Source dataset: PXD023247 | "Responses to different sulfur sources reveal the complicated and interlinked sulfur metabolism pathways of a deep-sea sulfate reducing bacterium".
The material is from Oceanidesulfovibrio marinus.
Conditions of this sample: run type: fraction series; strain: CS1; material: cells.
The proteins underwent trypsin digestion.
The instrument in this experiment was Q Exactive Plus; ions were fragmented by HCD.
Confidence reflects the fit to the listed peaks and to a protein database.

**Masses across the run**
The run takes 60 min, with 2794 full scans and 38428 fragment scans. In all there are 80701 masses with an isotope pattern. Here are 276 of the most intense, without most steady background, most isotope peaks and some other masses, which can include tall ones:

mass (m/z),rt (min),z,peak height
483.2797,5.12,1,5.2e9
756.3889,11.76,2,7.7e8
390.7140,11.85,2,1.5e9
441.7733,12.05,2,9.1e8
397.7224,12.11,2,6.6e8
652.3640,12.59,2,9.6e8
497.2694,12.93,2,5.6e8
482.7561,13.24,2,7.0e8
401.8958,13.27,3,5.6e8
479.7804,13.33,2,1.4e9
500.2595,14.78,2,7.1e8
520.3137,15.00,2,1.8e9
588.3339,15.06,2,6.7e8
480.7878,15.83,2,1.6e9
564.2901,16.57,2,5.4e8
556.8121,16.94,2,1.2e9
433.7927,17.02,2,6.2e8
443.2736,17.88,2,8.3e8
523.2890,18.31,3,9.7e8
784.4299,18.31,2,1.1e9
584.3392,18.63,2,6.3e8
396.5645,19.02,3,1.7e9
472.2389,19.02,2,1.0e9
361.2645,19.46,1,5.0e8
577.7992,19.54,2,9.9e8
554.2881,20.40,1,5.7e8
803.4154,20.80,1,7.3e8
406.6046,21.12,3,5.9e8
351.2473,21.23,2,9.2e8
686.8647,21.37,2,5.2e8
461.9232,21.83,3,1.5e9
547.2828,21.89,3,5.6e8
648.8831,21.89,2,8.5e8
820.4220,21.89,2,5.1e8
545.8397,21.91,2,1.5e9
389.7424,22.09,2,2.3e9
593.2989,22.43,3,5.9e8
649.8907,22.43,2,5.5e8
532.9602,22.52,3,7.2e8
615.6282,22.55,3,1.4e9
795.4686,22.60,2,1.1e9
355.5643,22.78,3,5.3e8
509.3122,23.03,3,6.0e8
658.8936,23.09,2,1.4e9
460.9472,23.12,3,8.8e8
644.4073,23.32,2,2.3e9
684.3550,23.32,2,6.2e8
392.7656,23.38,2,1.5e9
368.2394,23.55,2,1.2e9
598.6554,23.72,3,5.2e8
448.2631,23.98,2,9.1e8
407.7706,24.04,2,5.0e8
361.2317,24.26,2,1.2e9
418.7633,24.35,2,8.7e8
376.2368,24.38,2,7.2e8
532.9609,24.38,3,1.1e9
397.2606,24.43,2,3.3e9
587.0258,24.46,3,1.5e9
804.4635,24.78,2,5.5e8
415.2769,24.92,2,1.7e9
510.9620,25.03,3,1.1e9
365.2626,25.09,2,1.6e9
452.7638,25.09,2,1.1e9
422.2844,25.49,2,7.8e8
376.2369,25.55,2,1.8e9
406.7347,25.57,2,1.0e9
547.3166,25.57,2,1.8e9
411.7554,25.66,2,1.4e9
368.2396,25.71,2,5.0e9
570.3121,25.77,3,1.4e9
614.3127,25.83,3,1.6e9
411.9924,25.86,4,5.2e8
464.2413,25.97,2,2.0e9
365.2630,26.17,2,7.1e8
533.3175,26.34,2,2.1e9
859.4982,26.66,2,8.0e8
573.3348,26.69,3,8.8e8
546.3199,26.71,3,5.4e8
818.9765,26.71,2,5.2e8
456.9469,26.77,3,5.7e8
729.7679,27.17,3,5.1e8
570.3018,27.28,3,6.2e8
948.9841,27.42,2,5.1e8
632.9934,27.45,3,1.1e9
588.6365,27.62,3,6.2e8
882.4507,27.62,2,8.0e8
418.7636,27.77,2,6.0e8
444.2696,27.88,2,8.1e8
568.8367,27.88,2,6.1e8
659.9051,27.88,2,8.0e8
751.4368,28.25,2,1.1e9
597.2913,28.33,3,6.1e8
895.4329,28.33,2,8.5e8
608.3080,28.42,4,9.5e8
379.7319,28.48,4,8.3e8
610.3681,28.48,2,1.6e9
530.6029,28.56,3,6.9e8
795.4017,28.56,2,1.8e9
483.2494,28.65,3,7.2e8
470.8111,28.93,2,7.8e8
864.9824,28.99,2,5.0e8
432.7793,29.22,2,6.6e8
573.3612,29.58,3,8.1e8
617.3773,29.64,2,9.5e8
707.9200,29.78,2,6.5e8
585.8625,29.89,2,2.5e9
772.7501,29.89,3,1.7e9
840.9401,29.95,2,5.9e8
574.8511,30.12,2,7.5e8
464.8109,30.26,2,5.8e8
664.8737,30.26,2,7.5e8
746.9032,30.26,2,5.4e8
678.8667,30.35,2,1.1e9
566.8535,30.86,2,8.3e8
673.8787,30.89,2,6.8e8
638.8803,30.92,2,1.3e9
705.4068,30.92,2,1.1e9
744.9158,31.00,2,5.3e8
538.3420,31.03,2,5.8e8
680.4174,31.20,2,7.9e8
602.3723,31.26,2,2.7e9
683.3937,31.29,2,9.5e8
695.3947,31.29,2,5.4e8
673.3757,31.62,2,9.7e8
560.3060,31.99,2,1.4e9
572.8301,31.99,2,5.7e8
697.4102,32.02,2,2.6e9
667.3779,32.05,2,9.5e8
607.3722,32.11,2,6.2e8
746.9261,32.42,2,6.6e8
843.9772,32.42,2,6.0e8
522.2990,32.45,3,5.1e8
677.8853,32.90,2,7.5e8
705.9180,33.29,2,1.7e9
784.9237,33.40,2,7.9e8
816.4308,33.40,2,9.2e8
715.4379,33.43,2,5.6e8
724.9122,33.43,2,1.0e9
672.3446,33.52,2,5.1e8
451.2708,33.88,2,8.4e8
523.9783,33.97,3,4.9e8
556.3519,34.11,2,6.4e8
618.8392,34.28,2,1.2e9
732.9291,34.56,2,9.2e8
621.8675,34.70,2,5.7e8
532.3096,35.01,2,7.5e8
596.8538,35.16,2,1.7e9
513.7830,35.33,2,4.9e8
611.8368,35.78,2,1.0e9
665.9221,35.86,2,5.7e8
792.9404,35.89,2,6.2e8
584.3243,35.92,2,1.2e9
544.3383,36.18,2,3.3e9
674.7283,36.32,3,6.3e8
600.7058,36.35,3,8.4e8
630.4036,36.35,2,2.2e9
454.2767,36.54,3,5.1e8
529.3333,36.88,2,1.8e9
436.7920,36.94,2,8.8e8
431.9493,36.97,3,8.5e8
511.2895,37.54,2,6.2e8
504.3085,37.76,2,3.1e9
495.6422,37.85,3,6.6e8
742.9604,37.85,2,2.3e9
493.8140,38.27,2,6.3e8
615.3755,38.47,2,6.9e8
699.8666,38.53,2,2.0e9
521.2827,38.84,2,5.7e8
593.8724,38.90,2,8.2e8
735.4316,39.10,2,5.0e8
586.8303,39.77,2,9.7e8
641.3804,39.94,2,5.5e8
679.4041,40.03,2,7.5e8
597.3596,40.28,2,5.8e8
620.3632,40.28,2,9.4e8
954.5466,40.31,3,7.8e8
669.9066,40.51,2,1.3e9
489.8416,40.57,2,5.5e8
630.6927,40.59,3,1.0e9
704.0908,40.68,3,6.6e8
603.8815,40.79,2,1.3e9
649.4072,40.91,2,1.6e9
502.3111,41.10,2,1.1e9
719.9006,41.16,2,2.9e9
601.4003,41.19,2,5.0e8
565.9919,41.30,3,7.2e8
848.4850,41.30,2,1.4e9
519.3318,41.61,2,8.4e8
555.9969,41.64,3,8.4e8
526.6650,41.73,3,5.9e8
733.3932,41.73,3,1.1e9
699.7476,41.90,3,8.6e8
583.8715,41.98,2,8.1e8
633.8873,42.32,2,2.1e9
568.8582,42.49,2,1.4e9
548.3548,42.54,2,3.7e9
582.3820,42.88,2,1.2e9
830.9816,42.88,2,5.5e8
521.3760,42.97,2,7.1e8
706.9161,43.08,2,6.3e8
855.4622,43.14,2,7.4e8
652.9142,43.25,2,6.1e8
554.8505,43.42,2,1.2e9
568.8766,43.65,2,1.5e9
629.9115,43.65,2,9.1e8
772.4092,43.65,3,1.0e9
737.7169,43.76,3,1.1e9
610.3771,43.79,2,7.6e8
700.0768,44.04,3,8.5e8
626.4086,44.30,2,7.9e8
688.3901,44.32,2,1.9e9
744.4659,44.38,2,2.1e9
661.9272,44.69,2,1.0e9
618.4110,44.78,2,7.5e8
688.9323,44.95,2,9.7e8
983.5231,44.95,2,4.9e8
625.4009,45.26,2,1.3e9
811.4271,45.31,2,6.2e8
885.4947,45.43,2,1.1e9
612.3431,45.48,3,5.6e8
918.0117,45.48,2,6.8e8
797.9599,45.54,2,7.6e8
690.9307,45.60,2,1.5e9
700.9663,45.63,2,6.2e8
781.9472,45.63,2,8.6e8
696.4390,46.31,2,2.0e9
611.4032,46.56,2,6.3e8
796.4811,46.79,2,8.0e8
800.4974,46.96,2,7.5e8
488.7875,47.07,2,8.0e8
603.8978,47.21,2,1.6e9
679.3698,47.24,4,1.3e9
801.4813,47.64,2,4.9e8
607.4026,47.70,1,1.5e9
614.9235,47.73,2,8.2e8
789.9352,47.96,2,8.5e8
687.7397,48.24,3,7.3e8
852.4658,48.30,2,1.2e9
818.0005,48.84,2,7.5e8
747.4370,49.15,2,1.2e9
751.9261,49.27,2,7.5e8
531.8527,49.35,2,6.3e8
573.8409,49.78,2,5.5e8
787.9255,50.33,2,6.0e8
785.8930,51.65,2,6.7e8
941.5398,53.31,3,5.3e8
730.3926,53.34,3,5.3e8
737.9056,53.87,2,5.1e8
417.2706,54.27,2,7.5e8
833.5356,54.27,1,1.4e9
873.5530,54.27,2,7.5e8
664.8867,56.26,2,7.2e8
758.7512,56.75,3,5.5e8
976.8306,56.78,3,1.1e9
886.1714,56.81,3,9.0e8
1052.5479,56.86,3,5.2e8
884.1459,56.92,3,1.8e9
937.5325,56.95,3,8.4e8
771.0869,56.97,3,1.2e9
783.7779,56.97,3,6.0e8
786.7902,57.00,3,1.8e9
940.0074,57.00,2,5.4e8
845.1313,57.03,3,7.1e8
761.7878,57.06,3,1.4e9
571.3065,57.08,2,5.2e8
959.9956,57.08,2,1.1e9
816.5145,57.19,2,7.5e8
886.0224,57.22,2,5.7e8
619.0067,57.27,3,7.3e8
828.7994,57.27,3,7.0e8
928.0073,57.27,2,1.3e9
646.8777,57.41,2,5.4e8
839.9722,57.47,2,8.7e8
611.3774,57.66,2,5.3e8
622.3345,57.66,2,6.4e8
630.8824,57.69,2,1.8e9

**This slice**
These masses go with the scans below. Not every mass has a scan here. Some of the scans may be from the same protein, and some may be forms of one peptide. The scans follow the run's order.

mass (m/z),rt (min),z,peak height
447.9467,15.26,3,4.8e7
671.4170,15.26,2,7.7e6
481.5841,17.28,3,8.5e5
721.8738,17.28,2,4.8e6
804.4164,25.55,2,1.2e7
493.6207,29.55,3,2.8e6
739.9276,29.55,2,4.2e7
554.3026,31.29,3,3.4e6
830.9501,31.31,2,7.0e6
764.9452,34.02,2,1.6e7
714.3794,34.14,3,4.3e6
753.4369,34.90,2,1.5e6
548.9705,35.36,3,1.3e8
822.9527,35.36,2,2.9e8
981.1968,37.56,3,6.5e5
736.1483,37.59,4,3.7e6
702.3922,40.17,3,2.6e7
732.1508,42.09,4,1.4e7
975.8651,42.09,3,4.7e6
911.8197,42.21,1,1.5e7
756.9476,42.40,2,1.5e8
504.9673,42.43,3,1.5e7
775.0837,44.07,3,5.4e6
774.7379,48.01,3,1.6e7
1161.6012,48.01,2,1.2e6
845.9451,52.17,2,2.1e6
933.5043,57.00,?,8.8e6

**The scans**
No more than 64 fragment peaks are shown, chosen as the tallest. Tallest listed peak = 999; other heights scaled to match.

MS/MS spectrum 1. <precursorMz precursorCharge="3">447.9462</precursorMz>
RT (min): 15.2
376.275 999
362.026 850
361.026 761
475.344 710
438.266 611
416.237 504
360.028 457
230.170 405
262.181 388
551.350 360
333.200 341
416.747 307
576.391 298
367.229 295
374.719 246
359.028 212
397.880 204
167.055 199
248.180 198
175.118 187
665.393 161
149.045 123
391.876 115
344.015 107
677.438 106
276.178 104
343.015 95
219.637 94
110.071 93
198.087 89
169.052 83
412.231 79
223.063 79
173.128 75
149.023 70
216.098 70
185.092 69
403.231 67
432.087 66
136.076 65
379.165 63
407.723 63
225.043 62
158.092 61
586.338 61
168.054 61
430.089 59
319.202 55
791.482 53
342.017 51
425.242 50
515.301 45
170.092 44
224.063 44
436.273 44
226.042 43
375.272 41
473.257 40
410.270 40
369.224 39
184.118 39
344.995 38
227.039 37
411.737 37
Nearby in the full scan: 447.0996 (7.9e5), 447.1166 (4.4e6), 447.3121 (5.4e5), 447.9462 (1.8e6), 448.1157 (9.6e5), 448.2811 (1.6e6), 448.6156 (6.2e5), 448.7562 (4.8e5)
What it could be:
#1 (+229.16)-HAINTTVK(+229.16) (99%)
Source protein: Uncharacterized protein (DQK91_19990, A0A6P1ZCT1)
Peak labels: 376.28 (y1); 475.34 (y2); 576.39 (y3); 677.44 (y4); 791.48 (y5); 367.23 (b1); 184.12 (b1²⁺); 438.27 (b2); 219.64 (b2²⁺); 551.35 (b3); 276.18 (b3²⁺); 665.39 (b4); 333.20 (b4²⁺); 374.72 (b5-H2O²⁺); 425.24 (b6-H2O²⁺); 410.27 (a2); 110.07 (imm H); 230.17 (cleaved tag)

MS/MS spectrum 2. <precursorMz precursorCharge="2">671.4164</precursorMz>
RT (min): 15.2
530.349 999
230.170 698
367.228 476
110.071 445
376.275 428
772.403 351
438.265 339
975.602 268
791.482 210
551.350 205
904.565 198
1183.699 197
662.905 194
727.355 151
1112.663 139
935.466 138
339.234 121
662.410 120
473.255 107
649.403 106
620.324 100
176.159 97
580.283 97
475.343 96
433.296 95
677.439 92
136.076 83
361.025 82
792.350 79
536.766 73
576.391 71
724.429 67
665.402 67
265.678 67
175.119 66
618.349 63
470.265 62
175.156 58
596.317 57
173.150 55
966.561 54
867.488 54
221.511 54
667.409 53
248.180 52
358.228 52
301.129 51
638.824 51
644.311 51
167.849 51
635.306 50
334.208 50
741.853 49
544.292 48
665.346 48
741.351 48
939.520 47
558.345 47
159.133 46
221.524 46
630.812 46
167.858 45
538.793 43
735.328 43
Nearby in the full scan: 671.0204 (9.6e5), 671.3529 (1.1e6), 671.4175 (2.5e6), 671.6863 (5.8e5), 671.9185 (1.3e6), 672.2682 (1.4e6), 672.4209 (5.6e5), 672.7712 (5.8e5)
Same neutral mass as scan 1, at another charge and at about the same time. Recurring here: scan 1's b1, b2, b3, y1, y2, y3, y4 and y5.
What it could be:
#1 (+229.16)-HAINTTVK(+229.16) (99%)
Source protein: Uncharacterized protein (DQK91_19990, A0A6P1ZCT1)
Peak labels: 376.28 (y1); 475.34 (y2); 576.39 (y3); 677.44 (y4); 791.48 (y5); 904.57 (y6); 975.60 (y7); 367.23 (b1); 438.27 (b2); 551.35 (b3); 867.49 (b6); 966.56 (b7); 339.23 (a1); 662.41 (precursor-H2O²⁺); 662.91 (precursor-NH3²⁺); 110.07 (imm H); 230.17 (cleaved tag)
Apparently also in the isolation window: (+229.16)-QDALDYHSQGHPGK(+229.16) [z=3] - 433.30 (y2); 473.26 (b2); 530.35 (y3); 544.29 (b3); 667.41 (y4); 724.43 (y5); 772.40 (b5); 935.47 (b6); 939.52 (y7)

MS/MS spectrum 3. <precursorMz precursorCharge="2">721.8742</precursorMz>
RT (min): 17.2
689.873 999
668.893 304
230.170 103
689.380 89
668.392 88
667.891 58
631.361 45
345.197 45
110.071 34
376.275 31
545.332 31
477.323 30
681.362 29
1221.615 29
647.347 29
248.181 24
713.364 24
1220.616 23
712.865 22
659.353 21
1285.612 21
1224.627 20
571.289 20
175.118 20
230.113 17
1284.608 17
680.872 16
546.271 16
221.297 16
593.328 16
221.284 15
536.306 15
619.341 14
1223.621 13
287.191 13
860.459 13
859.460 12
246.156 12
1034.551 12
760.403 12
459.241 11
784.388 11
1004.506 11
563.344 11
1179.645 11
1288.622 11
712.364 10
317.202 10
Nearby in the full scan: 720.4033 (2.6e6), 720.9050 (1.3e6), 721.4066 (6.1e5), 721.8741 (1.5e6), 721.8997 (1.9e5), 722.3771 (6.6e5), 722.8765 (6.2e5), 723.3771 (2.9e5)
What it could be:
#1 (+229.16)-DNSITM(+15.99)C(+57.02)K(+229.16) (90%)
Source protein: Uncharacterized protein (E8L03_00555, A0ABX6NCG7)
Peak labels: 376.28 (y1); 536.31 (y2); 784.39 (y4); 345.20 (b1); 459.24 (b2); 546.27 (b3); 659.35 (b4); 760.40 (b5); 619.34 (y3-CH4SO); 1034.55 (y7-CH4SO); 317.20 (a1); 631.36 (a4); 689.87 (precursor-CH4SO²⁺); 712.87 (precursor-H2O²⁺); 713.36 (precursor-NH3²⁺); 230.17 (cleaved tag)

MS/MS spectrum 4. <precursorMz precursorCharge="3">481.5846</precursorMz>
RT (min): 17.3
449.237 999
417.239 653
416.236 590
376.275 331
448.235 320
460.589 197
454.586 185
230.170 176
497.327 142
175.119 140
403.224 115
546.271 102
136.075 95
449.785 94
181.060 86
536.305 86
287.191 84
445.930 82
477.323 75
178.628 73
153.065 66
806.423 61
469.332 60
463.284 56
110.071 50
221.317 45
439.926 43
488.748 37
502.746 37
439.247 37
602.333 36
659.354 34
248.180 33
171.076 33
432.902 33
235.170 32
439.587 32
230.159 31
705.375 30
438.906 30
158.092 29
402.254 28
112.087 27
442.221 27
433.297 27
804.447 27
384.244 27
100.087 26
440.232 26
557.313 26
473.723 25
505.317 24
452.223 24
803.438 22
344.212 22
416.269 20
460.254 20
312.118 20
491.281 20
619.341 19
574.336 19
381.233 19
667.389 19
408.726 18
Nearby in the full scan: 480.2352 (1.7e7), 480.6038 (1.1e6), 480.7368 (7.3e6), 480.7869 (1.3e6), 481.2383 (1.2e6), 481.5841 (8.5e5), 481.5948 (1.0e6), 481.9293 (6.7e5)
Same neutral mass as scan 3, at another charge and at about the same time. Recurring here: scan 3's b3, b4, y1 and y2.
What it could be:
#1 (+229.16)-DNSITM(+15.99)C(+57.02)K(+229.16) (85%)
Source protein: Uncharacterized protein (E8L03_00555, A0ABX6NCG7)
Peak labels: 376.28 (y1); 536.31 (y2); 449.24 (y5²⁺); 546.27 (b3); 659.35 (b4); 619.34 (y3-CH4SO); 417.24 (y5-CH4SO²⁺); 440.23 (y5-H2O²⁺); 230.17 (cleaved tag)

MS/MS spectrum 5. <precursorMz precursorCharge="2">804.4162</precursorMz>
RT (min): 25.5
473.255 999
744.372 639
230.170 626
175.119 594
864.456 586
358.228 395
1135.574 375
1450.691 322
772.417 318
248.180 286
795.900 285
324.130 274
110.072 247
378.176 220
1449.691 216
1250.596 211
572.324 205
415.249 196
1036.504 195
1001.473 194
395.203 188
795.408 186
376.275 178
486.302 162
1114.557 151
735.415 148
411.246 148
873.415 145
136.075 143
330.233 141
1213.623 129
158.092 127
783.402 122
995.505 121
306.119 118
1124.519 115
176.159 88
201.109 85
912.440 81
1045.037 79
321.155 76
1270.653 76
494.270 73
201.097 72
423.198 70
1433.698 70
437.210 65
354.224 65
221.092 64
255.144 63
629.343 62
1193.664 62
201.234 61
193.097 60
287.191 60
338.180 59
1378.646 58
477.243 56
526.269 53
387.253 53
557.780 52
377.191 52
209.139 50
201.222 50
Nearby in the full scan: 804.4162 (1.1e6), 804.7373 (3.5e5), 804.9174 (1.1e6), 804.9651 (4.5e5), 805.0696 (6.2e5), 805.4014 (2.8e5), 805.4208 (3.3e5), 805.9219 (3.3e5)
What it could be:
#1 (+229.16)-QDVGDEQLVGYR (99%)
Source protein: 4Fe-4S dicluster domain-containing protein (DQK91_03465, A0A6P1ZMU3)
Peak labels: 175.12 (y1); 338.18 (y2); 395.20 (y3); 494.27 (y4); 735.42 (y6); 864.46 (y7); 1036.50 (y9); 1135.57 (y10); 1250.60 (y11); 358.23 (b1); 473.26 (b2); 572.32 (b3); 629.34 (b4); 744.37 (b5); 873.42 (b6); 1001.47 (b7); 1114.56 (b8); 1213.62 (b9); 1270.65 (b10); 1433.70 (b11); 158.09 (y1-NH3); 321.16 (y2-NH3); 377.19 (y3-H2O); 378.18 (y3-NH3); 477.24 (y4-NH3); 330.23 (a1); 795.41 (precursor-H2O²⁺); 795.90 (precursor-NH3²⁺); 193.10 (int(GY-CO)); 221.09 (int(GY)); 136.08 (imm Y); 230.17 (cleaved tag)

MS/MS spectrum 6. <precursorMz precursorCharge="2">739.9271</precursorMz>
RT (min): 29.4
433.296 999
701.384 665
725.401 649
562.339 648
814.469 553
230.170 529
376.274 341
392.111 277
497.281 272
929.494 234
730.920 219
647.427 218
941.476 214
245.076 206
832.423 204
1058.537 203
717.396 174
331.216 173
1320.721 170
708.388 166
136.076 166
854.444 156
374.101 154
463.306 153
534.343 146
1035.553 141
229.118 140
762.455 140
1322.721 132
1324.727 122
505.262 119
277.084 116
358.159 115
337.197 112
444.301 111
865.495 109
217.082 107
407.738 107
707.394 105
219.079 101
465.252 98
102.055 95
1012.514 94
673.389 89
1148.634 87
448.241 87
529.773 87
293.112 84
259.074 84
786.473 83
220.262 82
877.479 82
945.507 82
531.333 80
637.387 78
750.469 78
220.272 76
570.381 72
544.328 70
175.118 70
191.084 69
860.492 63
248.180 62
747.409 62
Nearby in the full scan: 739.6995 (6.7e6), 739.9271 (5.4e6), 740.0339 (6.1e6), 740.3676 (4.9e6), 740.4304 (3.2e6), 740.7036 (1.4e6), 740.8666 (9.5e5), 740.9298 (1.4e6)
What it could be:
#1 (+229.16)-TLSADDIASK(+229.16) (99%)
Source protein: Uncharacterized protein (DQK91_01790, A0A6P1ZQ90)
Peak labels: 376.27 (y1); 463.31 (y2); 534.34 (y3); 647.43 (y4); 762.46 (y5); 877.48 (y6); 1035.55 (y8); 1148.63 (y9); 331.22 (b1); 444.30 (b2); 531.33 (b3); 717.40 (b5); 832.42 (b6); 945.51 (b7); 730.92 (precursor-H2O²⁺); 230.17 (cleaved tag)
Apparently also in the isolation window: (+229.16)-AM(+15.99)GPVIDEM(+15.99)ASEYEGK(+229.16) [z=3] - 433.30 (y2); 448.24 (b2); 505.26 (b3); 562.34 (y3); 701.38 (b5); 725.40 (y4); 814.47 (b6); 854.44 (y5); 929.49 (b7); 941.48 (y6); 1012.51 (y7); 1058.54 (b8)

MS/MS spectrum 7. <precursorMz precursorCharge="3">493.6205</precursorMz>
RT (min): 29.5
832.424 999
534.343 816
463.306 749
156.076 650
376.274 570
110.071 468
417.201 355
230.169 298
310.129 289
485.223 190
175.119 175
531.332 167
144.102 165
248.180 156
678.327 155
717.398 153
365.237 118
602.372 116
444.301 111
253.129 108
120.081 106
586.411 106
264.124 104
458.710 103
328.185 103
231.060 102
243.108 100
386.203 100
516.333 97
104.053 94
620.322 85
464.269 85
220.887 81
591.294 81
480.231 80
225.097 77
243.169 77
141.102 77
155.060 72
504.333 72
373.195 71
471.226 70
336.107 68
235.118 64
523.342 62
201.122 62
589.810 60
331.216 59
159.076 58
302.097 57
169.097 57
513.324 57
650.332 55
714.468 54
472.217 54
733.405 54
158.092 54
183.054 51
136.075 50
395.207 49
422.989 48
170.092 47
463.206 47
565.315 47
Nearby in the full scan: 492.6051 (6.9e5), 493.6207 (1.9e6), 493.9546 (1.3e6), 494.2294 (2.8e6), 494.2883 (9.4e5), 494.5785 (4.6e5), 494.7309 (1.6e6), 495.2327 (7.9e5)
Same neutral mass as scan 6, in a different charge state and at about the same time. Recurring here: that scan's b1, b2, b3, b5, b6, y1, y2 and y3.
What it could be:
#1 (+229.16)-TLSADDIASK(+229.16) (99%)
Source protein: Uncharacterized protein (DQK91_01790, A0A6P1ZQ90)
Peak labels: 376.27 (y1); 463.31 (y2); 534.34 (y3); 331.22 (b1); 444.30 (b2); 531.33 (b3); 602.37 (b4); 717.40 (b5); 832.42 (b6); 516.33 (y3-H2O); 513.32 (b3-H2O); 302.10 (int(ADD)); 230.17 (cleaved tag)

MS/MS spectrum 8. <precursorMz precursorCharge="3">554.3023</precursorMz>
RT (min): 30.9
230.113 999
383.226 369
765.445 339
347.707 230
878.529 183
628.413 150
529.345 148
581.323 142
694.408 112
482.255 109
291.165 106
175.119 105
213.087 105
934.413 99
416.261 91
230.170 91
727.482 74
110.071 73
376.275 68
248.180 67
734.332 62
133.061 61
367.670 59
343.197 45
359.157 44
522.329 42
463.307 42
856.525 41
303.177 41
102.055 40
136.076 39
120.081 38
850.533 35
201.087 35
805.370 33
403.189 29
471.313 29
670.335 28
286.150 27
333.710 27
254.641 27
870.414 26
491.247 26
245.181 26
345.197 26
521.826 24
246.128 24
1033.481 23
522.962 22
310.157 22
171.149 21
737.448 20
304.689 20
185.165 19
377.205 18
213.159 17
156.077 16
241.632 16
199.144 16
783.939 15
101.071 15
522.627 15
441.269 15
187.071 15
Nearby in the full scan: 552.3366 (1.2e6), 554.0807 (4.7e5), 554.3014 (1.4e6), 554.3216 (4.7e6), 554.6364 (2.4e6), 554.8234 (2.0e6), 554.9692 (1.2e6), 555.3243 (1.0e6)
What it could be:
#1 (+229.16)-M(+15.99)NQDAEVVLIQR (99%)
Source protein: Pyridine nucleotide-disulfide oxidoreductase (E8L03_03750, A0ABX6NCM5)
Peak labels: 175.12 (y1); 303.18 (y2); 416.26 (y3); 529.35 (y4); 628.41 (y5); 727.48 (y6); 856.53 (y7); 377.21 (b1); 491.25 (b2); 734.33 (b4); 805.37 (b5); 934.41 (b6); 1033.48 (b7); 286.15 (y2-NH3); 670.34 (b4-CH4SO); 870.41 (b6-CH4SO); 101.07 (imm Q); 102.06 (imm E); 230.17 (cleaved tag)

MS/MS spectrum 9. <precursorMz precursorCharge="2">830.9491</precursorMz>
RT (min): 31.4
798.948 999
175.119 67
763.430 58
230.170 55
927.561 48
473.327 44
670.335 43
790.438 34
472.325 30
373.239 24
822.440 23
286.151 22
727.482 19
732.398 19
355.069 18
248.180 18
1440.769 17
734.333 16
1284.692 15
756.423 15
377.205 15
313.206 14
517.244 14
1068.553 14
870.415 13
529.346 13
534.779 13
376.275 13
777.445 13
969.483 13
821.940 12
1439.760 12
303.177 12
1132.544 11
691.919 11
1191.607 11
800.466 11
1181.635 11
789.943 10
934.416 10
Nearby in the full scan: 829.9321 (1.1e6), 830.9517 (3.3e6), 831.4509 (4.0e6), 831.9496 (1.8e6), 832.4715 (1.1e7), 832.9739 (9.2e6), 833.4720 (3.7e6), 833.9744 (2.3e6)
Same neutral mass as scan 8, at another charge and at about the same time. Shared peaks include that scan's b1, b4, b6, y1, y2, y4 and y6.
What it could be:
#1 (+229.16)-M(+15.99)NQDAEVVLIQR (99%)
Source protein: Pyridine nucleotide-disulfide oxidoreductase (E8L03_03750, A0ABX6NCM5)
Peak labels: 175.12 (y1); 303.18 (y2); 529.35 (y4); 727.48 (y6); 927.56 (y8); 1284.69 (y11); 377.21 (b1); 734.33 (b4); 934.42 (b6); 1132.54 (b8); 286.15 (y2-NH3); 670.34 (b4-CH4SO); 870.42 (b6-CH4SO); 969.48 (b7-CH4SO); 1068.55 (b8-CH4SO); 1181.64 (b9-CH4SO); 798.95 (precursor-CH4SO²⁺); 821.94 (precursor-H2O²⁺); 822.44 (precursor-NH3²⁺); 230.17 (cleaved tag)

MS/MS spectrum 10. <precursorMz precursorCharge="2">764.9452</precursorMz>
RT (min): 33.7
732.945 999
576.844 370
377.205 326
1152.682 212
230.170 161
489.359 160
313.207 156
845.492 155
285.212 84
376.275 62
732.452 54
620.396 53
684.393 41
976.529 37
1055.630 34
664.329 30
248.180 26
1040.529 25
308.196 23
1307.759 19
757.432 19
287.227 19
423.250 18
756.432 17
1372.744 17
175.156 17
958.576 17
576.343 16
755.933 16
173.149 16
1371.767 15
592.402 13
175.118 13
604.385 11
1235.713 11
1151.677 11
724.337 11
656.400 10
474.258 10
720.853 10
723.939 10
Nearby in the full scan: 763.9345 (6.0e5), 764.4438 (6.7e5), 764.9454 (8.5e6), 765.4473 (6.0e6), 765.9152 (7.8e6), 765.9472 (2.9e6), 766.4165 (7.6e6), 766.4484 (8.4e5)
What it could be:
#1 (+229.16)-M(+15.99)PPLPGSDLK(+229.16) (99%)
Source protein: Pyridine nucleotide-disulfide oxidoreductase (E8L03_03750, A0ABX6NCM5)
Peak labels: 376.28 (y1); 489.36 (y2); 604.39 (y3); 845.49 (y6); 423.25 (y6²⁺); 958.58 (y7); 1055.63 (y8); 1152.68 (y9); 576.84 (y9²⁺); 377.21 (b1); 474.26 (b2); 684.39 (b4); 1040.53 (b8); 620.40 (b4-CH4SO); 976.53 (b8-CH4SO); 656.40 (a4); 732.95 (precursor-CH4SO²⁺); 755.93 (precursor-H2O²⁺); 756.43 (precursor-NH3²⁺); 308.20 (int(PPL)); 230.17 (cleaved tag)

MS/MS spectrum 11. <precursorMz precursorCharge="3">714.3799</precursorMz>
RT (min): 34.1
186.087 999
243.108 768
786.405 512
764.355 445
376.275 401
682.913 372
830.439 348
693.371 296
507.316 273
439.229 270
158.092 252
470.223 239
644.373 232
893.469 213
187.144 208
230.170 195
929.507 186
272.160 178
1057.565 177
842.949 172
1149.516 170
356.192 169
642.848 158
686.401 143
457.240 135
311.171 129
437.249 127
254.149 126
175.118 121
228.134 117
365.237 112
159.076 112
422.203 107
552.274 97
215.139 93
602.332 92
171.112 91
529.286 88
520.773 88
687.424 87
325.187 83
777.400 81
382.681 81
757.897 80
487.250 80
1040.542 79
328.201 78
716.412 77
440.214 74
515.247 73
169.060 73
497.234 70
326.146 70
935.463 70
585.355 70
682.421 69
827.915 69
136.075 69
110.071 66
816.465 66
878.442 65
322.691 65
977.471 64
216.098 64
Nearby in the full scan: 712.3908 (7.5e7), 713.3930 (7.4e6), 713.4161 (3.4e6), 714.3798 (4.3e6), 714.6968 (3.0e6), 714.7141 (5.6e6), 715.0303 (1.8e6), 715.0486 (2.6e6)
What it could be:
#1 NAGLTIGETGGIQVDAHMK(+229.16) (99%)
Source protein: Pyridine nucleotide-disulfide oxidoreductase (E8L03_03750, A0ABX6NCM5)
Peak labels: 376.28 (y1); 507.32 (y2); 644.37 (y3); 322.69 (y3²⁺); 830.44 (y5); 929.51 (y6); 1057.57 (y7); 529.29 (y7²⁺); 642.85 (y10²⁺); 693.37 (y11²⁺); 757.90 (y12²⁺); 786.41 (y13²⁺); 842.95 (y14²⁺); 893.47 (y15²⁺); 186.09 (b2); 243.11 (b3); 356.19 (b4); 457.24 (b5); 1040.54 (y7-NH3); 520.77 (y7-NH3²⁺); 777.40 (y13-H2O²⁺); 169.06 (b2-NH3); 439.23 (b5-H2O); 440.21 (b5-NH3); 158.09 (a2); 159.08 (int(TG)); 171.11 (int(GL)); 187.14 (int(LT-CO)); 215.14 (int(LT)); 216.10 (int(TGG)); 228.13 (int(QV)); 254.15 (int(GLT-H2O)); 272.16 (int(GLT)); 110.07 (imm H); 230.17 (cleaved tag)

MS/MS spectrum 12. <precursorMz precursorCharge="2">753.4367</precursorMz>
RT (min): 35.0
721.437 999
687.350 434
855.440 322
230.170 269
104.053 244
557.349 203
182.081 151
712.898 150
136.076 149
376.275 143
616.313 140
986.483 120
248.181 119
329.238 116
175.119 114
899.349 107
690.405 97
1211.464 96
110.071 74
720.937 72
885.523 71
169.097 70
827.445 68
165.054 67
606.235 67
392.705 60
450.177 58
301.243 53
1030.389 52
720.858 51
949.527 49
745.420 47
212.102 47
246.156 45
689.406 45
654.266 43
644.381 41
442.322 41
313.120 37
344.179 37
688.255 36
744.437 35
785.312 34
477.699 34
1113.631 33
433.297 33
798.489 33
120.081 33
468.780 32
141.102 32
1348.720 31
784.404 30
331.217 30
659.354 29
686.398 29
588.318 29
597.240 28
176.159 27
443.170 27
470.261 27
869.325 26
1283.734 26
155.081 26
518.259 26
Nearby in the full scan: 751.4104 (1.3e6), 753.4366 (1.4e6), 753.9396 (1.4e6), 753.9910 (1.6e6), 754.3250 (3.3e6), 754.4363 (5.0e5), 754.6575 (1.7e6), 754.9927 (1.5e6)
What it could be:
#1 (+229.16)-VLDSPEM(+15.99)LK(+229.16) (99%)
Source protein: Uncharacterized protein (DQK91_01790, A0A6P1ZQ90)
Peak labels: 376.28 (y1); 949.53 (y6); 329.24 (b1); 442.32 (b2); 557.35 (b3); 644.38 (b4); 798.49 (y5-CH4SO); 885.52 (y6-CH4SO); 1113.63 (y8-CH4SO); 301.24 (a1); 721.44 (precursor-CH4SO²⁺); 744.44 (precursor-H2O²⁺); 104.05 (imm M); 230.17 (cleaved tag)

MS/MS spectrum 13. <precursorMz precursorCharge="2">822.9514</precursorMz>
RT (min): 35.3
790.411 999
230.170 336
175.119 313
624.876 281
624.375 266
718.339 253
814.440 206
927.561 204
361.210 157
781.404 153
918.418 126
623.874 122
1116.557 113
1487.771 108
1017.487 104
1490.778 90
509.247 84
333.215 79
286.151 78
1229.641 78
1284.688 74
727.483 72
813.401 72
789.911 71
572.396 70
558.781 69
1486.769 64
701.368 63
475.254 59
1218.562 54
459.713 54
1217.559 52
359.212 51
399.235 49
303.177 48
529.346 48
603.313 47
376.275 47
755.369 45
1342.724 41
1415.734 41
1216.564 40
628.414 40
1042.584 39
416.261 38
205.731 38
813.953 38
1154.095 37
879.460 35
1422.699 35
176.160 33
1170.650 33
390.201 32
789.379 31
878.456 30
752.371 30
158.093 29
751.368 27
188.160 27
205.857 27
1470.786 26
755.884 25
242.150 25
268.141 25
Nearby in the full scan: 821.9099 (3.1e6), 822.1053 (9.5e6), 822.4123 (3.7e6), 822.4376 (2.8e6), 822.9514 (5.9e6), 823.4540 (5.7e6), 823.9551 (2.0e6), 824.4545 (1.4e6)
Relative to scan 9, this peptide measures about 16.00 Da lighter. The peaks in common include that scan's y1, y2, y4, y6, y8 and y11. Shifted by that mass: that scan's b1 to 361.21, b4 to 718.34, b6 to 918.42, b8 to 1116.56.
What it could be:
#1 (+229.16)-MNQDAEVVLIQR (99%)
Source protein: Pyridine nucleotide-disulfide oxidoreductase (E8L03_03750, A0ABX6NCM5)
Peak labels: 175.12 (y1); 303.18 (y2); 416.26 (y3); 529.35 (y4); 628.41 (y5); 727.48 (y6); 927.56 (y8); 1042.58 (y9); 1170.65 (y10); 1284.69 (y11); 361.21 (b1); 475.25 (b2); 603.31 (b3); 718.34 (b4); 789.38 (b5); 918.42 (b6); 1017.49 (b7); 1116.56 (b8); 1229.64 (b9); 1342.72 (b10); 1470.79 (b11); 158.09 (y1-NH3); 286.15 (y2-NH3); 399.24 (y3-NH3); 333.22 (a1); 813.95 (precursor-H2O²⁺); 814.44 (precursor-NH3²⁺); 230.17 (cleaved tag)

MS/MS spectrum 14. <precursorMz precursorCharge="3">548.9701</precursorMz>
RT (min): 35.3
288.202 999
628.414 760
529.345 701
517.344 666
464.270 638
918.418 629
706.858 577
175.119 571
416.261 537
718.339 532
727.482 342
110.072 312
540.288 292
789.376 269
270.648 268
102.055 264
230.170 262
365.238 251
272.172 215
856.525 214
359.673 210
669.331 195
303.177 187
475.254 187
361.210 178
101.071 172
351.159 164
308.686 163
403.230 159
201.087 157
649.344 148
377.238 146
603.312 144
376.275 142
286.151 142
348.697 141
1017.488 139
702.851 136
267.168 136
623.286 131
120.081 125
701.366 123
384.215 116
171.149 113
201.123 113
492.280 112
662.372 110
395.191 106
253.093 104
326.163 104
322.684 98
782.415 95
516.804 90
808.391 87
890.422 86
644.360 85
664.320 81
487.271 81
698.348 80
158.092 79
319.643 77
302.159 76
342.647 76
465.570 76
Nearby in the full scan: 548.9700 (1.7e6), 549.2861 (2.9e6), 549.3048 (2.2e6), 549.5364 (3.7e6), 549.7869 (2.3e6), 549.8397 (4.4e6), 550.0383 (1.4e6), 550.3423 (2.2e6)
Same neutral mass as scan 13, in a different charge state and at about the same time. Recurring here: that scan's b6, b7, y1, y2, y3, y4, y5 and y6.
What it could be:
#1 (+229.16)-MNQDAEVVLIQR (99%)
Source protein: Pyridine nucleotide-disulfide oxidoreductase (E8L03_03750, A0ABX6NCM5)
Peak labels: 175.12 (y1); 303.18 (y2); 416.26 (y3); 529.35 (y4); 628.41 (y5); 727.48 (y6); 856.53 (y7); 361.21 (b1); 475.25 (b2); 603.31 (b3); 718.34 (b4); 789.38 (b5); 918.42 (b6); 1017.49 (b7); 158.09 (y1-NH3); 286.15 (y2-NH3); 890.42 (a6); 101.07 (imm Q); 102.06 (imm E); 230.17 (cleaved tag)

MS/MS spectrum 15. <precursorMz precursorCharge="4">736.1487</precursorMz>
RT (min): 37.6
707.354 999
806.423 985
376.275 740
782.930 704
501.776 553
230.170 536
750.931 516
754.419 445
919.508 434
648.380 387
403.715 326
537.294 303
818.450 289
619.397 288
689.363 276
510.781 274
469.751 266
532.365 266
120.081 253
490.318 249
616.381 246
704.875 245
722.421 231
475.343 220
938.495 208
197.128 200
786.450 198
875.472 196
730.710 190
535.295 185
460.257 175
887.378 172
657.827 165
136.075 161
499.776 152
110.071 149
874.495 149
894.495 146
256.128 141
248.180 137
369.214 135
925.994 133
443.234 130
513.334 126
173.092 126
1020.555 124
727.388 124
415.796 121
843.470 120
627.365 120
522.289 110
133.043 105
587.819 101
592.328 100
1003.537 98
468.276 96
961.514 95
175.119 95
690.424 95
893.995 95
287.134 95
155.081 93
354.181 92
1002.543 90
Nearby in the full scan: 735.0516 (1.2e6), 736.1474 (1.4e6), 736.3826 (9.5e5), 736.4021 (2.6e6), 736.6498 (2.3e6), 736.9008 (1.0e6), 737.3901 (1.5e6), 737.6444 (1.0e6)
What it could be:
#1 (+229.16)-AAGYDVLTATNAGPDK(+229.16)PGFM(+15.99)GGK(+229.16) (99%)
Source protein: Pyridine nucleotide-disulfide oxidoreductase (E8L03_03750, A0ABX6NCM5)
Peak labels: 376.28 (y1); 490.32 (y3); 938.50 (y7); 469.75 (y7²⁺); 648.38 (y8²⁺); 754.42 (y10²⁺); 782.93 (y11²⁺); 522.29 (y11³⁺); 818.45 (y12²⁺); 875.47 (y13²⁺); 925.99 (y14²⁺); 961.51 (y15²⁺); 592.33 (b4); 707.35 (b5); 806.42 (b6); 919.51 (b7); 1020.56 (b8); 1002.54 (b16²⁺); 874.50 (y7-CH4SO); 616.38 (y8-CH4SO²⁺); 722.42 (y10-CH4SO²⁺); 750.93 (y11-CH4SO²⁺); 786.45 (y12-CH4SO²⁺); 843.47 (y13-CH4SO²⁺); 894.00 (y14-CH4SO²⁺); 155.08 (int(GP)); 173.09 (int(TA)); 287.13 (int(ATN)); 627.37 (int(GPDK(+229.16))); 120.08 (imm F); 136.08 (imm Y); 230.17 (cleaved tag); 894.50 (y14-CH4SO²⁺ isotope)

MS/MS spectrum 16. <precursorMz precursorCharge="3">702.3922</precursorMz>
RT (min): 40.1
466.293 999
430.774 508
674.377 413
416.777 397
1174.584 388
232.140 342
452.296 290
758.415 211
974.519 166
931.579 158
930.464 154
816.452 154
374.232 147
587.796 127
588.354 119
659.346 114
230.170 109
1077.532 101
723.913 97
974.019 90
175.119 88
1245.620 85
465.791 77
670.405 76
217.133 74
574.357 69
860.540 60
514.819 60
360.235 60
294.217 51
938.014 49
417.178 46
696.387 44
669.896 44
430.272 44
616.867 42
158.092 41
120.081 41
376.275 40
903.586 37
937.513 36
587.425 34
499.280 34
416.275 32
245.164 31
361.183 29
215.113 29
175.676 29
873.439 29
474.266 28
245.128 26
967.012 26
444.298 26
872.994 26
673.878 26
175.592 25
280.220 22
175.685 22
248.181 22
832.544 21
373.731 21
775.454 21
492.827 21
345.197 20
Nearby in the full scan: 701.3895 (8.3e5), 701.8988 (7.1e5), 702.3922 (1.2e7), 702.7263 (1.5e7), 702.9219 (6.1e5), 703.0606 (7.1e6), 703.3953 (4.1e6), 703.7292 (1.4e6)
What it could be:
#1 (+229.16)-K(+229.16)C(+57.02)LAPFGDVANLEGR (99%)
Source protein: Pyridine nucleotide-disulfide oxidoreductase (E8L03_03750, A0ABX6NCM5)
Peak labels: 175.12 (y1); 232.14 (y2); 361.18 (y3); 474.27 (y4); 659.35 (y6); 758.42 (y7); 873.44 (y8); 930.46 (y9); 1077.53 (y10); 1174.58 (y11); 587.80 (y11²⁺); 1245.62 (y12); 587.43 (b1); 294.22 (b1²⁺); 374.23 (b2²⁺); 860.54 (b3); 430.77 (b3²⁺); 931.58 (b4); 466.29 (b4²⁺); 514.82 (b5²⁺); 588.35 (b6²⁺); 616.87 (b7²⁺); 674.38 (b8²⁺); 723.91 (b9²⁺); 816.45 (b11²⁺); 872.99 (b12²⁺); 937.51 (b13²⁺); 158.09 (y1-NH3); 215.11 (y2-NH3); 832.54 (a3); 903.59 (a4); 696.39 (precursor-H2O³⁺); 217.13 (int(PF-CO)); 245.13 (int(PF)); 417.18 (int(PFGD)); 120.08 (imm F); 230.17 (cleaved tag); 938.01 (b13²⁺ isotope)

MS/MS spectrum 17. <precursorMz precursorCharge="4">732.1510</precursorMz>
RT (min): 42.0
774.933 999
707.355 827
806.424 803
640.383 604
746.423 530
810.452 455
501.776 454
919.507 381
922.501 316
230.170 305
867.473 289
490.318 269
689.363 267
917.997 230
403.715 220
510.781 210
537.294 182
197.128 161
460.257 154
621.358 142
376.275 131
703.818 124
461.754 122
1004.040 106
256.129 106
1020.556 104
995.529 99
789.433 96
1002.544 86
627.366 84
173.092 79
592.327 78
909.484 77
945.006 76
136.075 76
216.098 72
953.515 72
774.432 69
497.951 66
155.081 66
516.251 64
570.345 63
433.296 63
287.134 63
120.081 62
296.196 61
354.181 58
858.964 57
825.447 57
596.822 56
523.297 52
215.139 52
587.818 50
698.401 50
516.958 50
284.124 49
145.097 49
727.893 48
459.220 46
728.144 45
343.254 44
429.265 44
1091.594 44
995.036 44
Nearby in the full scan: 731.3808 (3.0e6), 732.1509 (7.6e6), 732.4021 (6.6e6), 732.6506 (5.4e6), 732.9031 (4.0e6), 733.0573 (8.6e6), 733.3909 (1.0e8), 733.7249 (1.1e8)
Relative to scan 15, the neutral mass is about 15.99 Da lighter. Shared peaks include scan 15's b4, b5, b6, b7, b8, b16²⁺, y1 and y3. Moved by the same mass, divided by the ion's charge: scan 15's y7 to 922.50, y7²⁺ to 461.75, y8²⁺ to 640.38, y10²⁺ to 746.42, y11²⁺ to 774.93.
What it could be:
#1 (+229.16)-AAGYDVLTATNAGPDK(+229.16)PGFMGGK(+229.16) (99%)
Source protein: Pyridine nucleotide-disulfide oxidoreductase (E8L03_03750, A0ABX6NCM5)
Peak labels: 376.28 (y1); 433.30 (y2); 490.32 (y3); 621.36 (y4); 825.45 (y6); 922.50 (y7); 461.75 (y7²⁺); 640.38 (y8²⁺); 746.42 (y10²⁺); 497.95 (y10³⁺); 774.93 (y11²⁺); 516.96 (y11³⁺); 810.45 (y12²⁺); 867.47 (y13²⁺); 918.00 (y14²⁺); 953.52 (y15²⁺); 1004.04 (y16²⁺); 429.27 (b3); 592.33 (b4); 707.36 (b5); 806.42 (b6); 919.51 (b7); 1020.56 (b8); 1091.59 (b9); 1002.54 (b16²⁺); 858.96 (y13-NH3²⁺); 909.48 (y14-NH3²⁺); 945.01 (y15-NH3²⁺); 995.04 (y16-H2O²⁺); 995.53 (y16-NH3²⁺); 727.89 (precursor-NH3⁴⁺); 145.10 (int(TA-CO)); 155.08 (int(GP)); 173.09 (int(TA)); 197.13 (int(LT-H2O)); 215.14 (int(LT)); 216.10 (int(TN)); 287.13 (int(ATN)); 570.35 (int(PDK(+229.16))); 627.37 (int(GPDK(+229.16))); 120.08 (imm F); 136.08 (imm Y); 230.17 (cleaved tag); 728.14 (precursor-NH3⁴⁺ isotope)

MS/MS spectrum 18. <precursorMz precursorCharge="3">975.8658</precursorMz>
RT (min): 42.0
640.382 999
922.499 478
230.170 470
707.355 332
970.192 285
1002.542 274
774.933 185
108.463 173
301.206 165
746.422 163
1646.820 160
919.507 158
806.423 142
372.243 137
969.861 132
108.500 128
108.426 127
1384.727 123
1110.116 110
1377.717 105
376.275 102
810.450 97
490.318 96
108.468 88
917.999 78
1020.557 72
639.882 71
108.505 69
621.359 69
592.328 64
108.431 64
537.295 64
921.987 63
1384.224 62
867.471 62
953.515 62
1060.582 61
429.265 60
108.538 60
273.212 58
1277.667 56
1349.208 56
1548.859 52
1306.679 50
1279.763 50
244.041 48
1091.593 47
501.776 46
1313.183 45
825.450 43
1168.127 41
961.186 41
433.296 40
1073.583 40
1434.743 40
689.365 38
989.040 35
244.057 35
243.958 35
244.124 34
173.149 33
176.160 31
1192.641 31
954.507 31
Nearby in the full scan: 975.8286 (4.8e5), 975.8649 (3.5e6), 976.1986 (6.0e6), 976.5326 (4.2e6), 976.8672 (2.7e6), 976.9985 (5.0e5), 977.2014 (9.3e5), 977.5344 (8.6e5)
The same neutral mass as scan 17, in a different charge state and at about the same time. Shared peaks include scan 17's y7, y8²⁺, y10²⁺, y11²⁺, y12²⁺, y13²⁺, y14²⁺ and y15²⁺.
What it could be:
#1 (+229.16)-AAGYDVLTATNAGPDK(+229.16)PGFMGGK(+229.16) (99%)
Source protein: Pyridine nucleotide-disulfide oxidoreductase (E8L03_03750, A0ABX6NCM5)
Peak labels: 376.28 (y1); 433.30 (y2); 490.32 (y3); 621.36 (y4); 825.45 (y6); 922.50 (y7); 1279.76 (y8); 640.38 (y8²⁺); 746.42 (y10²⁺); 1548.86 (y11); 774.93 (y11²⁺); 810.45 (y12²⁺); 867.47 (y13²⁺); 918.00 (y14²⁺); 953.52 (y15²⁺); 1060.58 (y17²⁺); 1110.12 (y18²⁺); 1277.67 (y21²⁺); 1313.18 (y22²⁺); 301.21 (b1); 372.24 (b2); 429.27 (b3); 592.33 (b4); 707.36 (b5); 806.42 (b6); 919.51 (b7); 1020.56 (b8); 1091.59 (b9); 1192.64 (b10); 1306.68 (b11); 1377.72 (b12); 1434.74 (b13); 1646.82 (b15); 1002.54 (b16²⁺); 1073.58 (b9-H2O); 273.21 (a1); 969.86 (precursor-H2O³⁺); 970.19 (precursor-NH3³⁺); 230.17 (cleaved tag)

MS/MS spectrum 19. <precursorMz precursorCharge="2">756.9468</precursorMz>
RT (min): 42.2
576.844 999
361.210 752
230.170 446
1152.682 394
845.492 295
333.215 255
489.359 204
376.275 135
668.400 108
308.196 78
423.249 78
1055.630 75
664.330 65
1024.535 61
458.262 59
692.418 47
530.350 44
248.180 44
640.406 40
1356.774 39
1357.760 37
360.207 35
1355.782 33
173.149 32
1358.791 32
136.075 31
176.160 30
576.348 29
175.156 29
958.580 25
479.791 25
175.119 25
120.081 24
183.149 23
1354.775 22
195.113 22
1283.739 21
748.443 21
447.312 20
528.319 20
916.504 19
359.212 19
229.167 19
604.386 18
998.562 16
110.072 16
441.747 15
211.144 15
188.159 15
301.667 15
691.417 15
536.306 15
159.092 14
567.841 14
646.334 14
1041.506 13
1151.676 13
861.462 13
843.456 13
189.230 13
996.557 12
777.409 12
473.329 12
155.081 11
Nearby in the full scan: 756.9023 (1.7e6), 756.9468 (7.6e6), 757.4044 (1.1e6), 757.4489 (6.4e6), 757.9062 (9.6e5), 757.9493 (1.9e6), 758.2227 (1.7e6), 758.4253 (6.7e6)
Against scan 10, the neutral mass is about 16.00 Da lighter. The peaks in common include scan 10's y2, y3, y6, y6²⁺, y7, y8, y9 and y9²⁺. Shifted by that mass: that scan's b1 to 361.21, b2 to 458.26, b4 to 668.40, b8 to 1024.54.
What it could be:
#1 (+229.16)-MPPLPGSDLK(+229.16) (99%)
Source protein: Pyridine nucleotide-disulfide oxidoreductase (E8L03_03750, A0ABX6NCM5)
Peak labels: 376.28 (y1); 489.36 (y2); 604.39 (y3); 691.42 (y4); 748.44 (y5); 845.49 (y6); 423.25 (y6²⁺); 958.58 (y7); 479.79 (y7²⁺); 1055.63 (y8); 528.32 (y8²⁺); 1152.68 (y9); 576.84 (y9²⁺); 361.21 (b1); 458.26 (b2); 668.40 (b4); 1024.54 (b8); 567.84 (y9-H2O²⁺); 333.22 (a1); 640.41 (a4); 155.08 (int(PG)); 183.15 (int(PL-CO)); 195.11 (int(PP)); 211.14 (int(PL)); 308.20 (int(PPL)); 230.17 (cleaved tag)

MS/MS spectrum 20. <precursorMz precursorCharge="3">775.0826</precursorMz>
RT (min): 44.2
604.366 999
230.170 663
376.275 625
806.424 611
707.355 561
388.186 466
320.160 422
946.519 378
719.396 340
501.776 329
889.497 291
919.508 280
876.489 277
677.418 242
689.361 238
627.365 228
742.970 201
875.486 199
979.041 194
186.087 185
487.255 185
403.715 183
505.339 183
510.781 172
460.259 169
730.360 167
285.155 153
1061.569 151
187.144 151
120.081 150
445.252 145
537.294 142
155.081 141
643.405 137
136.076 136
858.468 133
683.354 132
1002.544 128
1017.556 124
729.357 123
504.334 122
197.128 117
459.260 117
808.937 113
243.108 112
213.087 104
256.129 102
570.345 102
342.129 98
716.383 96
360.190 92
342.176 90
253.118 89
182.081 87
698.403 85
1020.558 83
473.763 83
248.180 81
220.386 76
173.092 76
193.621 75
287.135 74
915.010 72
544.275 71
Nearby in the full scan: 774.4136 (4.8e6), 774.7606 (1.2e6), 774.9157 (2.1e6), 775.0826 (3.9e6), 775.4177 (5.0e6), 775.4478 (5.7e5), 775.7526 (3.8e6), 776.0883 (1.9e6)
Compared with scan 17, this peptide measures about 602.35 Da lighter. The peaks in common include scan 17's b5, b6, b7, b8 and b16²⁺. Moved by the same mass, divided by the ion's charge: that scan's y7 to 320.16 (y3 here), y10²⁺ to 445.25 (y6²⁺ here), y11²⁺ to 473.76 (y7²⁺ here).
What it could be:
#1 (+229.16)-AAGYDVLTATNAGPDK(+229.16)PGF (99%)
Source protein: Pyridine nucleotide-disulfide oxidoreductase (E8L03_03750, A0ABX6NCM5)
Peak labels: 320.16 (y3); 677.42 (y4); 889.50 (y6); 445.25 (y6²⁺); 946.52 (y7); 473.76 (y7²⁺); 1017.56 (y8); 707.36 (b5); 806.42 (b6); 919.51 (b7); 1020.56 (b8); 1002.54 (b16²⁺); 243.11 (int(NAG)); 287.14 (int(ATN)); 570.35 (int(PDK(+229.16))); 627.37 (int(GPDK(+229.16))); 120.08 (imm F); 136.08 (imm Y); 230.17 (cleaved tag)

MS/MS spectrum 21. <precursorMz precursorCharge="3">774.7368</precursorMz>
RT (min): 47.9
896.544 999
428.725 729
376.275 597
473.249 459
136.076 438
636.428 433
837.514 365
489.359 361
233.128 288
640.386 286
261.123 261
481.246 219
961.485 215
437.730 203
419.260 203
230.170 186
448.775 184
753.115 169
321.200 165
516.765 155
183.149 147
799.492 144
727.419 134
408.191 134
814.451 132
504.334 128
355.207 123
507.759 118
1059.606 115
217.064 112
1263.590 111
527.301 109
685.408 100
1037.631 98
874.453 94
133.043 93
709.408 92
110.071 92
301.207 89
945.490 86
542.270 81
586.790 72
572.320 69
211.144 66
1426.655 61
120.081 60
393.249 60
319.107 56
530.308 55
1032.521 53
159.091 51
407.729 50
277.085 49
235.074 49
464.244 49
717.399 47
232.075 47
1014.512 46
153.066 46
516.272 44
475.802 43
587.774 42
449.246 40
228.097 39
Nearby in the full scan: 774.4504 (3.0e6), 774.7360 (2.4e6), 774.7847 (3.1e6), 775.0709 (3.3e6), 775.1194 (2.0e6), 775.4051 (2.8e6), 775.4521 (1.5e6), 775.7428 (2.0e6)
What it could be:
#1 (+229.16)-APELSM(+15.99)ASC(+57.02)AYPYFIK(+229.16) (99%)
Source protein: Pyridine nucleotide-disulfide oxidoreductase (E8L03_03750, A0ABX6NCM5)
Peak labels: 376.28 (y1); 489.36 (y2); 636.43 (y3); 799.49 (y4); 896.54 (y5); 448.78 (y5²⁺); 1059.61 (y6); 530.31 (y6²⁺); 301.21 (b1); 527.30 (b3); 640.39 (b4); 727.42 (b5); 874.45 (b6); 945.49 (b7); 1032.52 (b8); 1263.59 (b10); 1426.66 (b11); 709.41 (b5-H2O); 1014.51 (b8-H2O); 217.06 (int(SM(+15.99)-H2O)); 232.08 (int(C(+57.02)A)); 233.13 (int(YP-CO)); 235.07 (int(SM(+15.99))); 261.12 (int(YP)); 319.11 (int(ASC(+57.02))); 408.19 (int(PYF)); 120.08 (imm F); 133.04 (imm C(cam)); 136.08 (imm Y); 230.17 (cleaved tag)
Apparently also in the isolation window: (+229.16)-GDLGLEM(+15.99)PLISLPVHQK(+229.16) [z=3] - 504.33 (y2); 572.32 (b4); 685.41 (b5); 814.45 (b6); 837.51 (y5); 961.49 (b7); 1037.63 (y7)

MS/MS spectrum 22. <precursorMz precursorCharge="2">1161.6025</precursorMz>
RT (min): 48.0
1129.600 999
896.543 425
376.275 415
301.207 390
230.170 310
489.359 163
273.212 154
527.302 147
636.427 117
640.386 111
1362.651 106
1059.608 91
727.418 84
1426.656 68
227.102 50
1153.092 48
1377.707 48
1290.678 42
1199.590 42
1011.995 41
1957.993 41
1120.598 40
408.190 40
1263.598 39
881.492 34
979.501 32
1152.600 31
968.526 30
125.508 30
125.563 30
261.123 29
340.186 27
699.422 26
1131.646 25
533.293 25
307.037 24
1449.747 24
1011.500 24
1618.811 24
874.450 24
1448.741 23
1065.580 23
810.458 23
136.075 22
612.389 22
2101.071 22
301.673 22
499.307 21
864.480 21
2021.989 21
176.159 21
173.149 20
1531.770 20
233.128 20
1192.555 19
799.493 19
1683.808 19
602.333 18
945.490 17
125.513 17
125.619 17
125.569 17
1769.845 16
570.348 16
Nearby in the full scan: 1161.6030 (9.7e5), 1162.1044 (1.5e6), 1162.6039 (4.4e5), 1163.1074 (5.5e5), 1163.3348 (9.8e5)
Same neutral mass as scan 21, in a different charge state and at about the same time. The peaks in common include scan 21's b10, b11, y1, y2, y3, y4, y5 and y6.
What it could be:
#1 (+229.16)-APELSM(+15.99)ASC(+57.02)AYPYFIK(+229.16) (99%)
Source protein: Pyridine nucleotide-disulfide oxidoreductase (E8L03_03750, A0ABX6NCM5)
Peak labels: 376.28 (y1); 489.36 (y2); 636.43 (y3); 799.49 (y4); 896.54 (y5); 1059.61 (y6); 1290.68 (y8); 1377.71 (y9); 1448.74 (y10); 2021.99 (y15); 1011.50 (y15²⁺); 301.21 (b1); 527.30 (b3); 640.39 (b4); 727.42 (b5); 874.45 (b6); 945.49 (b7); 1192.56 (b9); 1263.60 (b10); 1426.66 (b11); 1531.77 (y11-CH4SO); 1618.81 (y12-CH4SO); 1957.99 (y15-CH4SO); 979.50 (y15-CH4SO²⁺); 810.46 (b6-CH4SO); 881.49 (b7-CH4SO); 968.53 (b8-CH4SO); 1199.59 (b10-CH4SO); 1362.65 (b11-CH4SO); 1769.85 (b14-CH4SO); 273.21 (a1); 499.31 (a3); 612.39 (a4); 699.42 (a5); 1129.60 (precursor-CH4SO²⁺); 1152.60 (precursor-H2O²⁺); 1153.09 (precursor-NH3²⁺); 227.10 (int(PE)); 233.13 (int(YP-CO)); 261.12 (int(YP)); 340.19 (int(PEL)); 408.19 (int(PYF)); 136.08 (imm Y); 230.17 (cleaved tag); 1012.00 (y15²⁺ isotope); 1449.75 (y10 isotope)

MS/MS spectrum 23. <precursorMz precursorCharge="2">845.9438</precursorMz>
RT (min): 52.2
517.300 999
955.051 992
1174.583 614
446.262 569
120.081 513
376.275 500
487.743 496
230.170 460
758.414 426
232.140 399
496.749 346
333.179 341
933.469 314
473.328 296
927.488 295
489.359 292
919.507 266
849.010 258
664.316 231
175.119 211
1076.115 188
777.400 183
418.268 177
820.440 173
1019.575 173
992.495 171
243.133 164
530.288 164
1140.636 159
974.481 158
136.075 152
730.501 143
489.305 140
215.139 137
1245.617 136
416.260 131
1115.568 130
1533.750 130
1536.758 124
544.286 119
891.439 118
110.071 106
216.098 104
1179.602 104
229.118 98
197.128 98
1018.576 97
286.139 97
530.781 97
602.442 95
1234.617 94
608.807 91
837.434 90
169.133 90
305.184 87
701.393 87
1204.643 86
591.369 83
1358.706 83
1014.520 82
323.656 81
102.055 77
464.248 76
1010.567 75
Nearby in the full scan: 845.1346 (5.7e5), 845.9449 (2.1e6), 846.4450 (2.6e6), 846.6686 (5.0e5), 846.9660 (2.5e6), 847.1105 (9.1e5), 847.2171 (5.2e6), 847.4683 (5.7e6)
Relative to scan 16, the neutral mass is about 414.28 Da lighter. Recurring here: that scan's y1, y2, y7, y11 and y12. Moved by the same mass: that scan's b3 to 446.26 (b2 here), b4 to 517.30 (b3 here).
What it could be:
#1 (+229.16)-CLAPFGDVANLEGR (85%)
Source protein: Pyridine nucleotide-disulfide oxidoreductase (E8L03_03750, A0ABX6NCM5)
Peak labels: 175.12 (y1); 232.14 (y2); 758.41 (y7); 1174.58 (y11); 1245.62 (y12); 1358.71 (y13); 333.18 (b1); 446.26 (b2); 517.30 (b3); 933.47 (b7); 1014.52 (b8-H2O); 305.18 (a1); 418.27 (a2); 489.31 (a3); 837.43 (precursor-NH3²⁺); 286.14 (int(DVA)); 102.06 (imm E); 120.08 (imm F); 230.17 (cleaved tag)

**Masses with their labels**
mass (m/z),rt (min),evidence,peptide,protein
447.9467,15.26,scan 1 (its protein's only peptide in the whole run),(+229.16)-HAINTTVK(+229.16),Uncharacterized protein (A0A6P1ZCT1) (rests on one peptide)
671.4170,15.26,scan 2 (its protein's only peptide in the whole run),(+229.16)-HAINTTVK(+229.16),Uncharacterized protein (A0A6P1ZCT1) (rests on one peptide)
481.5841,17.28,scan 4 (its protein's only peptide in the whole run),(+229.16)-DNSITM(+15.99)C(+57.02)K(+229.16),Uncharacterized protein (A0ABX6NCG7) (rests on one peptide)
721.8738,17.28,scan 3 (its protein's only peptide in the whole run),(+229.16)-DNSITM(+15.99)C(+57.02)K(+229.16),Uncharacterized protein (A0ABX6NCG7) (rests on one peptide)
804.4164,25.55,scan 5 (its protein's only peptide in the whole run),(+229.16)-QDVGDEQLVGYR,4Fe-4S dicluster domain-containing protein (A0A6P1ZMU3) (rests on one peptide)
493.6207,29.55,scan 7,(+229.16)-TLSADDIASK(+229.16),Uncharacterized protein (A0A6P1ZQ90)
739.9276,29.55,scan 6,(+229.16)-TLSADDIASK(+229.16),Uncharacterized protein (A0A6P1ZQ90)
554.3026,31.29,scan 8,(+229.16)-M(+15.99)NQDAEVVLIQR,Pyridine nucleotide-disulfide oxidoreductase (A0ABX6NCM5)
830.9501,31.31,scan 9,(+229.16)-M(+15.99)NQDAEVVLIQR,Pyridine nucleotide-disulfide oxidoreductase (A0ABX6NCM5)
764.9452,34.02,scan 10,(+229.16)-M(+15.99)PPLPGSDLK(+229.16),Pyridine nucleotide-disulfide oxidoreductase (A0ABX6NCM5)
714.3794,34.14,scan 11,NAGLTIGETGGIQVDAHMK(+229.16),Pyridine nucleotide-disulfide oxidoreductase (A0ABX6NCM5)
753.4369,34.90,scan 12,(+229.16)-VLDSPEM(+15.99)LK(+229.16),Uncharacterized protein (A0A6P1ZQ90)
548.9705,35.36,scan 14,(+229.16)-MNQDAEVVLIQR,Pyridine nucleotide-disulfide oxidoreductase (A0ABX6NCM5)
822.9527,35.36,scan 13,(+229.16)-MNQDAEVVLIQR,Pyridine nucleotide-disulfide oxidoreductase (A0ABX6NCM5)
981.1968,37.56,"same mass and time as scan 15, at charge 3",(+229.16)-AAGYDVLTATNAGPDK(+229.16)PGFM(+15.99)GGK(+229.16),Pyridine nucleotide-disulfide oxidoreductase (A0ABX6NCM5)
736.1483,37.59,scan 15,(+229.16)-AAGYDVLTATNAGPDK(+229.16)PGFM(+15.99)GGK(+229.16),Pyridine nucleotide-disulfide oxidoreductase (A0ABX6NCM5)
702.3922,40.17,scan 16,(+229.16)-K(+229.16)C(+57.02)LAPFGDVANLEGR,Pyridine nucleotide-disulfide oxidoreductase (A0ABX6NCM5)
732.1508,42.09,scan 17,(+229.16)-AAGYDVLTATNAGPDK(+229.16)PGFMGGK(+229.16),Pyridine nucleotide-disulfide oxidoreductase (A0ABX6NCM5)
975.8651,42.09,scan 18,(+229.16)-AAGYDVLTATNAGPDK(+229.16)PGFMGGK(+229.16),Pyridine nucleotide-disulfide oxidoreductase (A0ABX6NCM5)
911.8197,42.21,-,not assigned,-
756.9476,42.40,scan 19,(+229.16)-MPPLPGSDLK(+229.16),Pyridine nucleotide-disulfide oxidoreductase (A0ABX6NCM5)
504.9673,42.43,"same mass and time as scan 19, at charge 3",(+229.16)-MPPLPGSDLK(+229.16),Pyridine nucleotide-disulfide oxidoreductase (A0ABX6NCM5)
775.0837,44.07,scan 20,(+229.16)-AAGYDVLTATNAGPDK(+229.16)PGF,Pyridine nucleotide-disulfide oxidoreductase (A0ABX6NCM5)
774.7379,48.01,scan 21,(+229.16)-APELSM(+15.99)ASC(+57.02)AYPYFIK(+229.16),Pyridine nucleotide-disulfide oxidoreductase (A0ABX6NCM5)
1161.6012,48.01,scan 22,(+229.16)-APELSM(+15.99)ASC(+57.02)AYPYFIK(+229.16),Pyridine nucleotide-disulfide oxidoreductase (A0ABX6NCM5)
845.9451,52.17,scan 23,(+229.16)-CLAPFGDVANLEGR,Pyridine nucleotide-disulfide oxidoreductase (A0ABX6NCM5)
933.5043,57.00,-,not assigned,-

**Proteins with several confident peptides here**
- Scans 6, 7 and 12: 2 peptides of Uncharacterized protein (DQK91_01790, A0A6P1ZQ90). These scans cover residues 7-16 and 96-104 of its 134 residues.
- Scans 8, 9, 10, 11, 13, 14, 15, 16, 17, 18, 19, 20, 21, 22 and 23: 8 peptides of Pyridine nucleotide-disulfide oxidoreductase (E8L03_03750, A0ABX6NCM5). These scans cover residues 25-52, 127-136, 264-282, 305-319 and 361-383 of its 564 residues.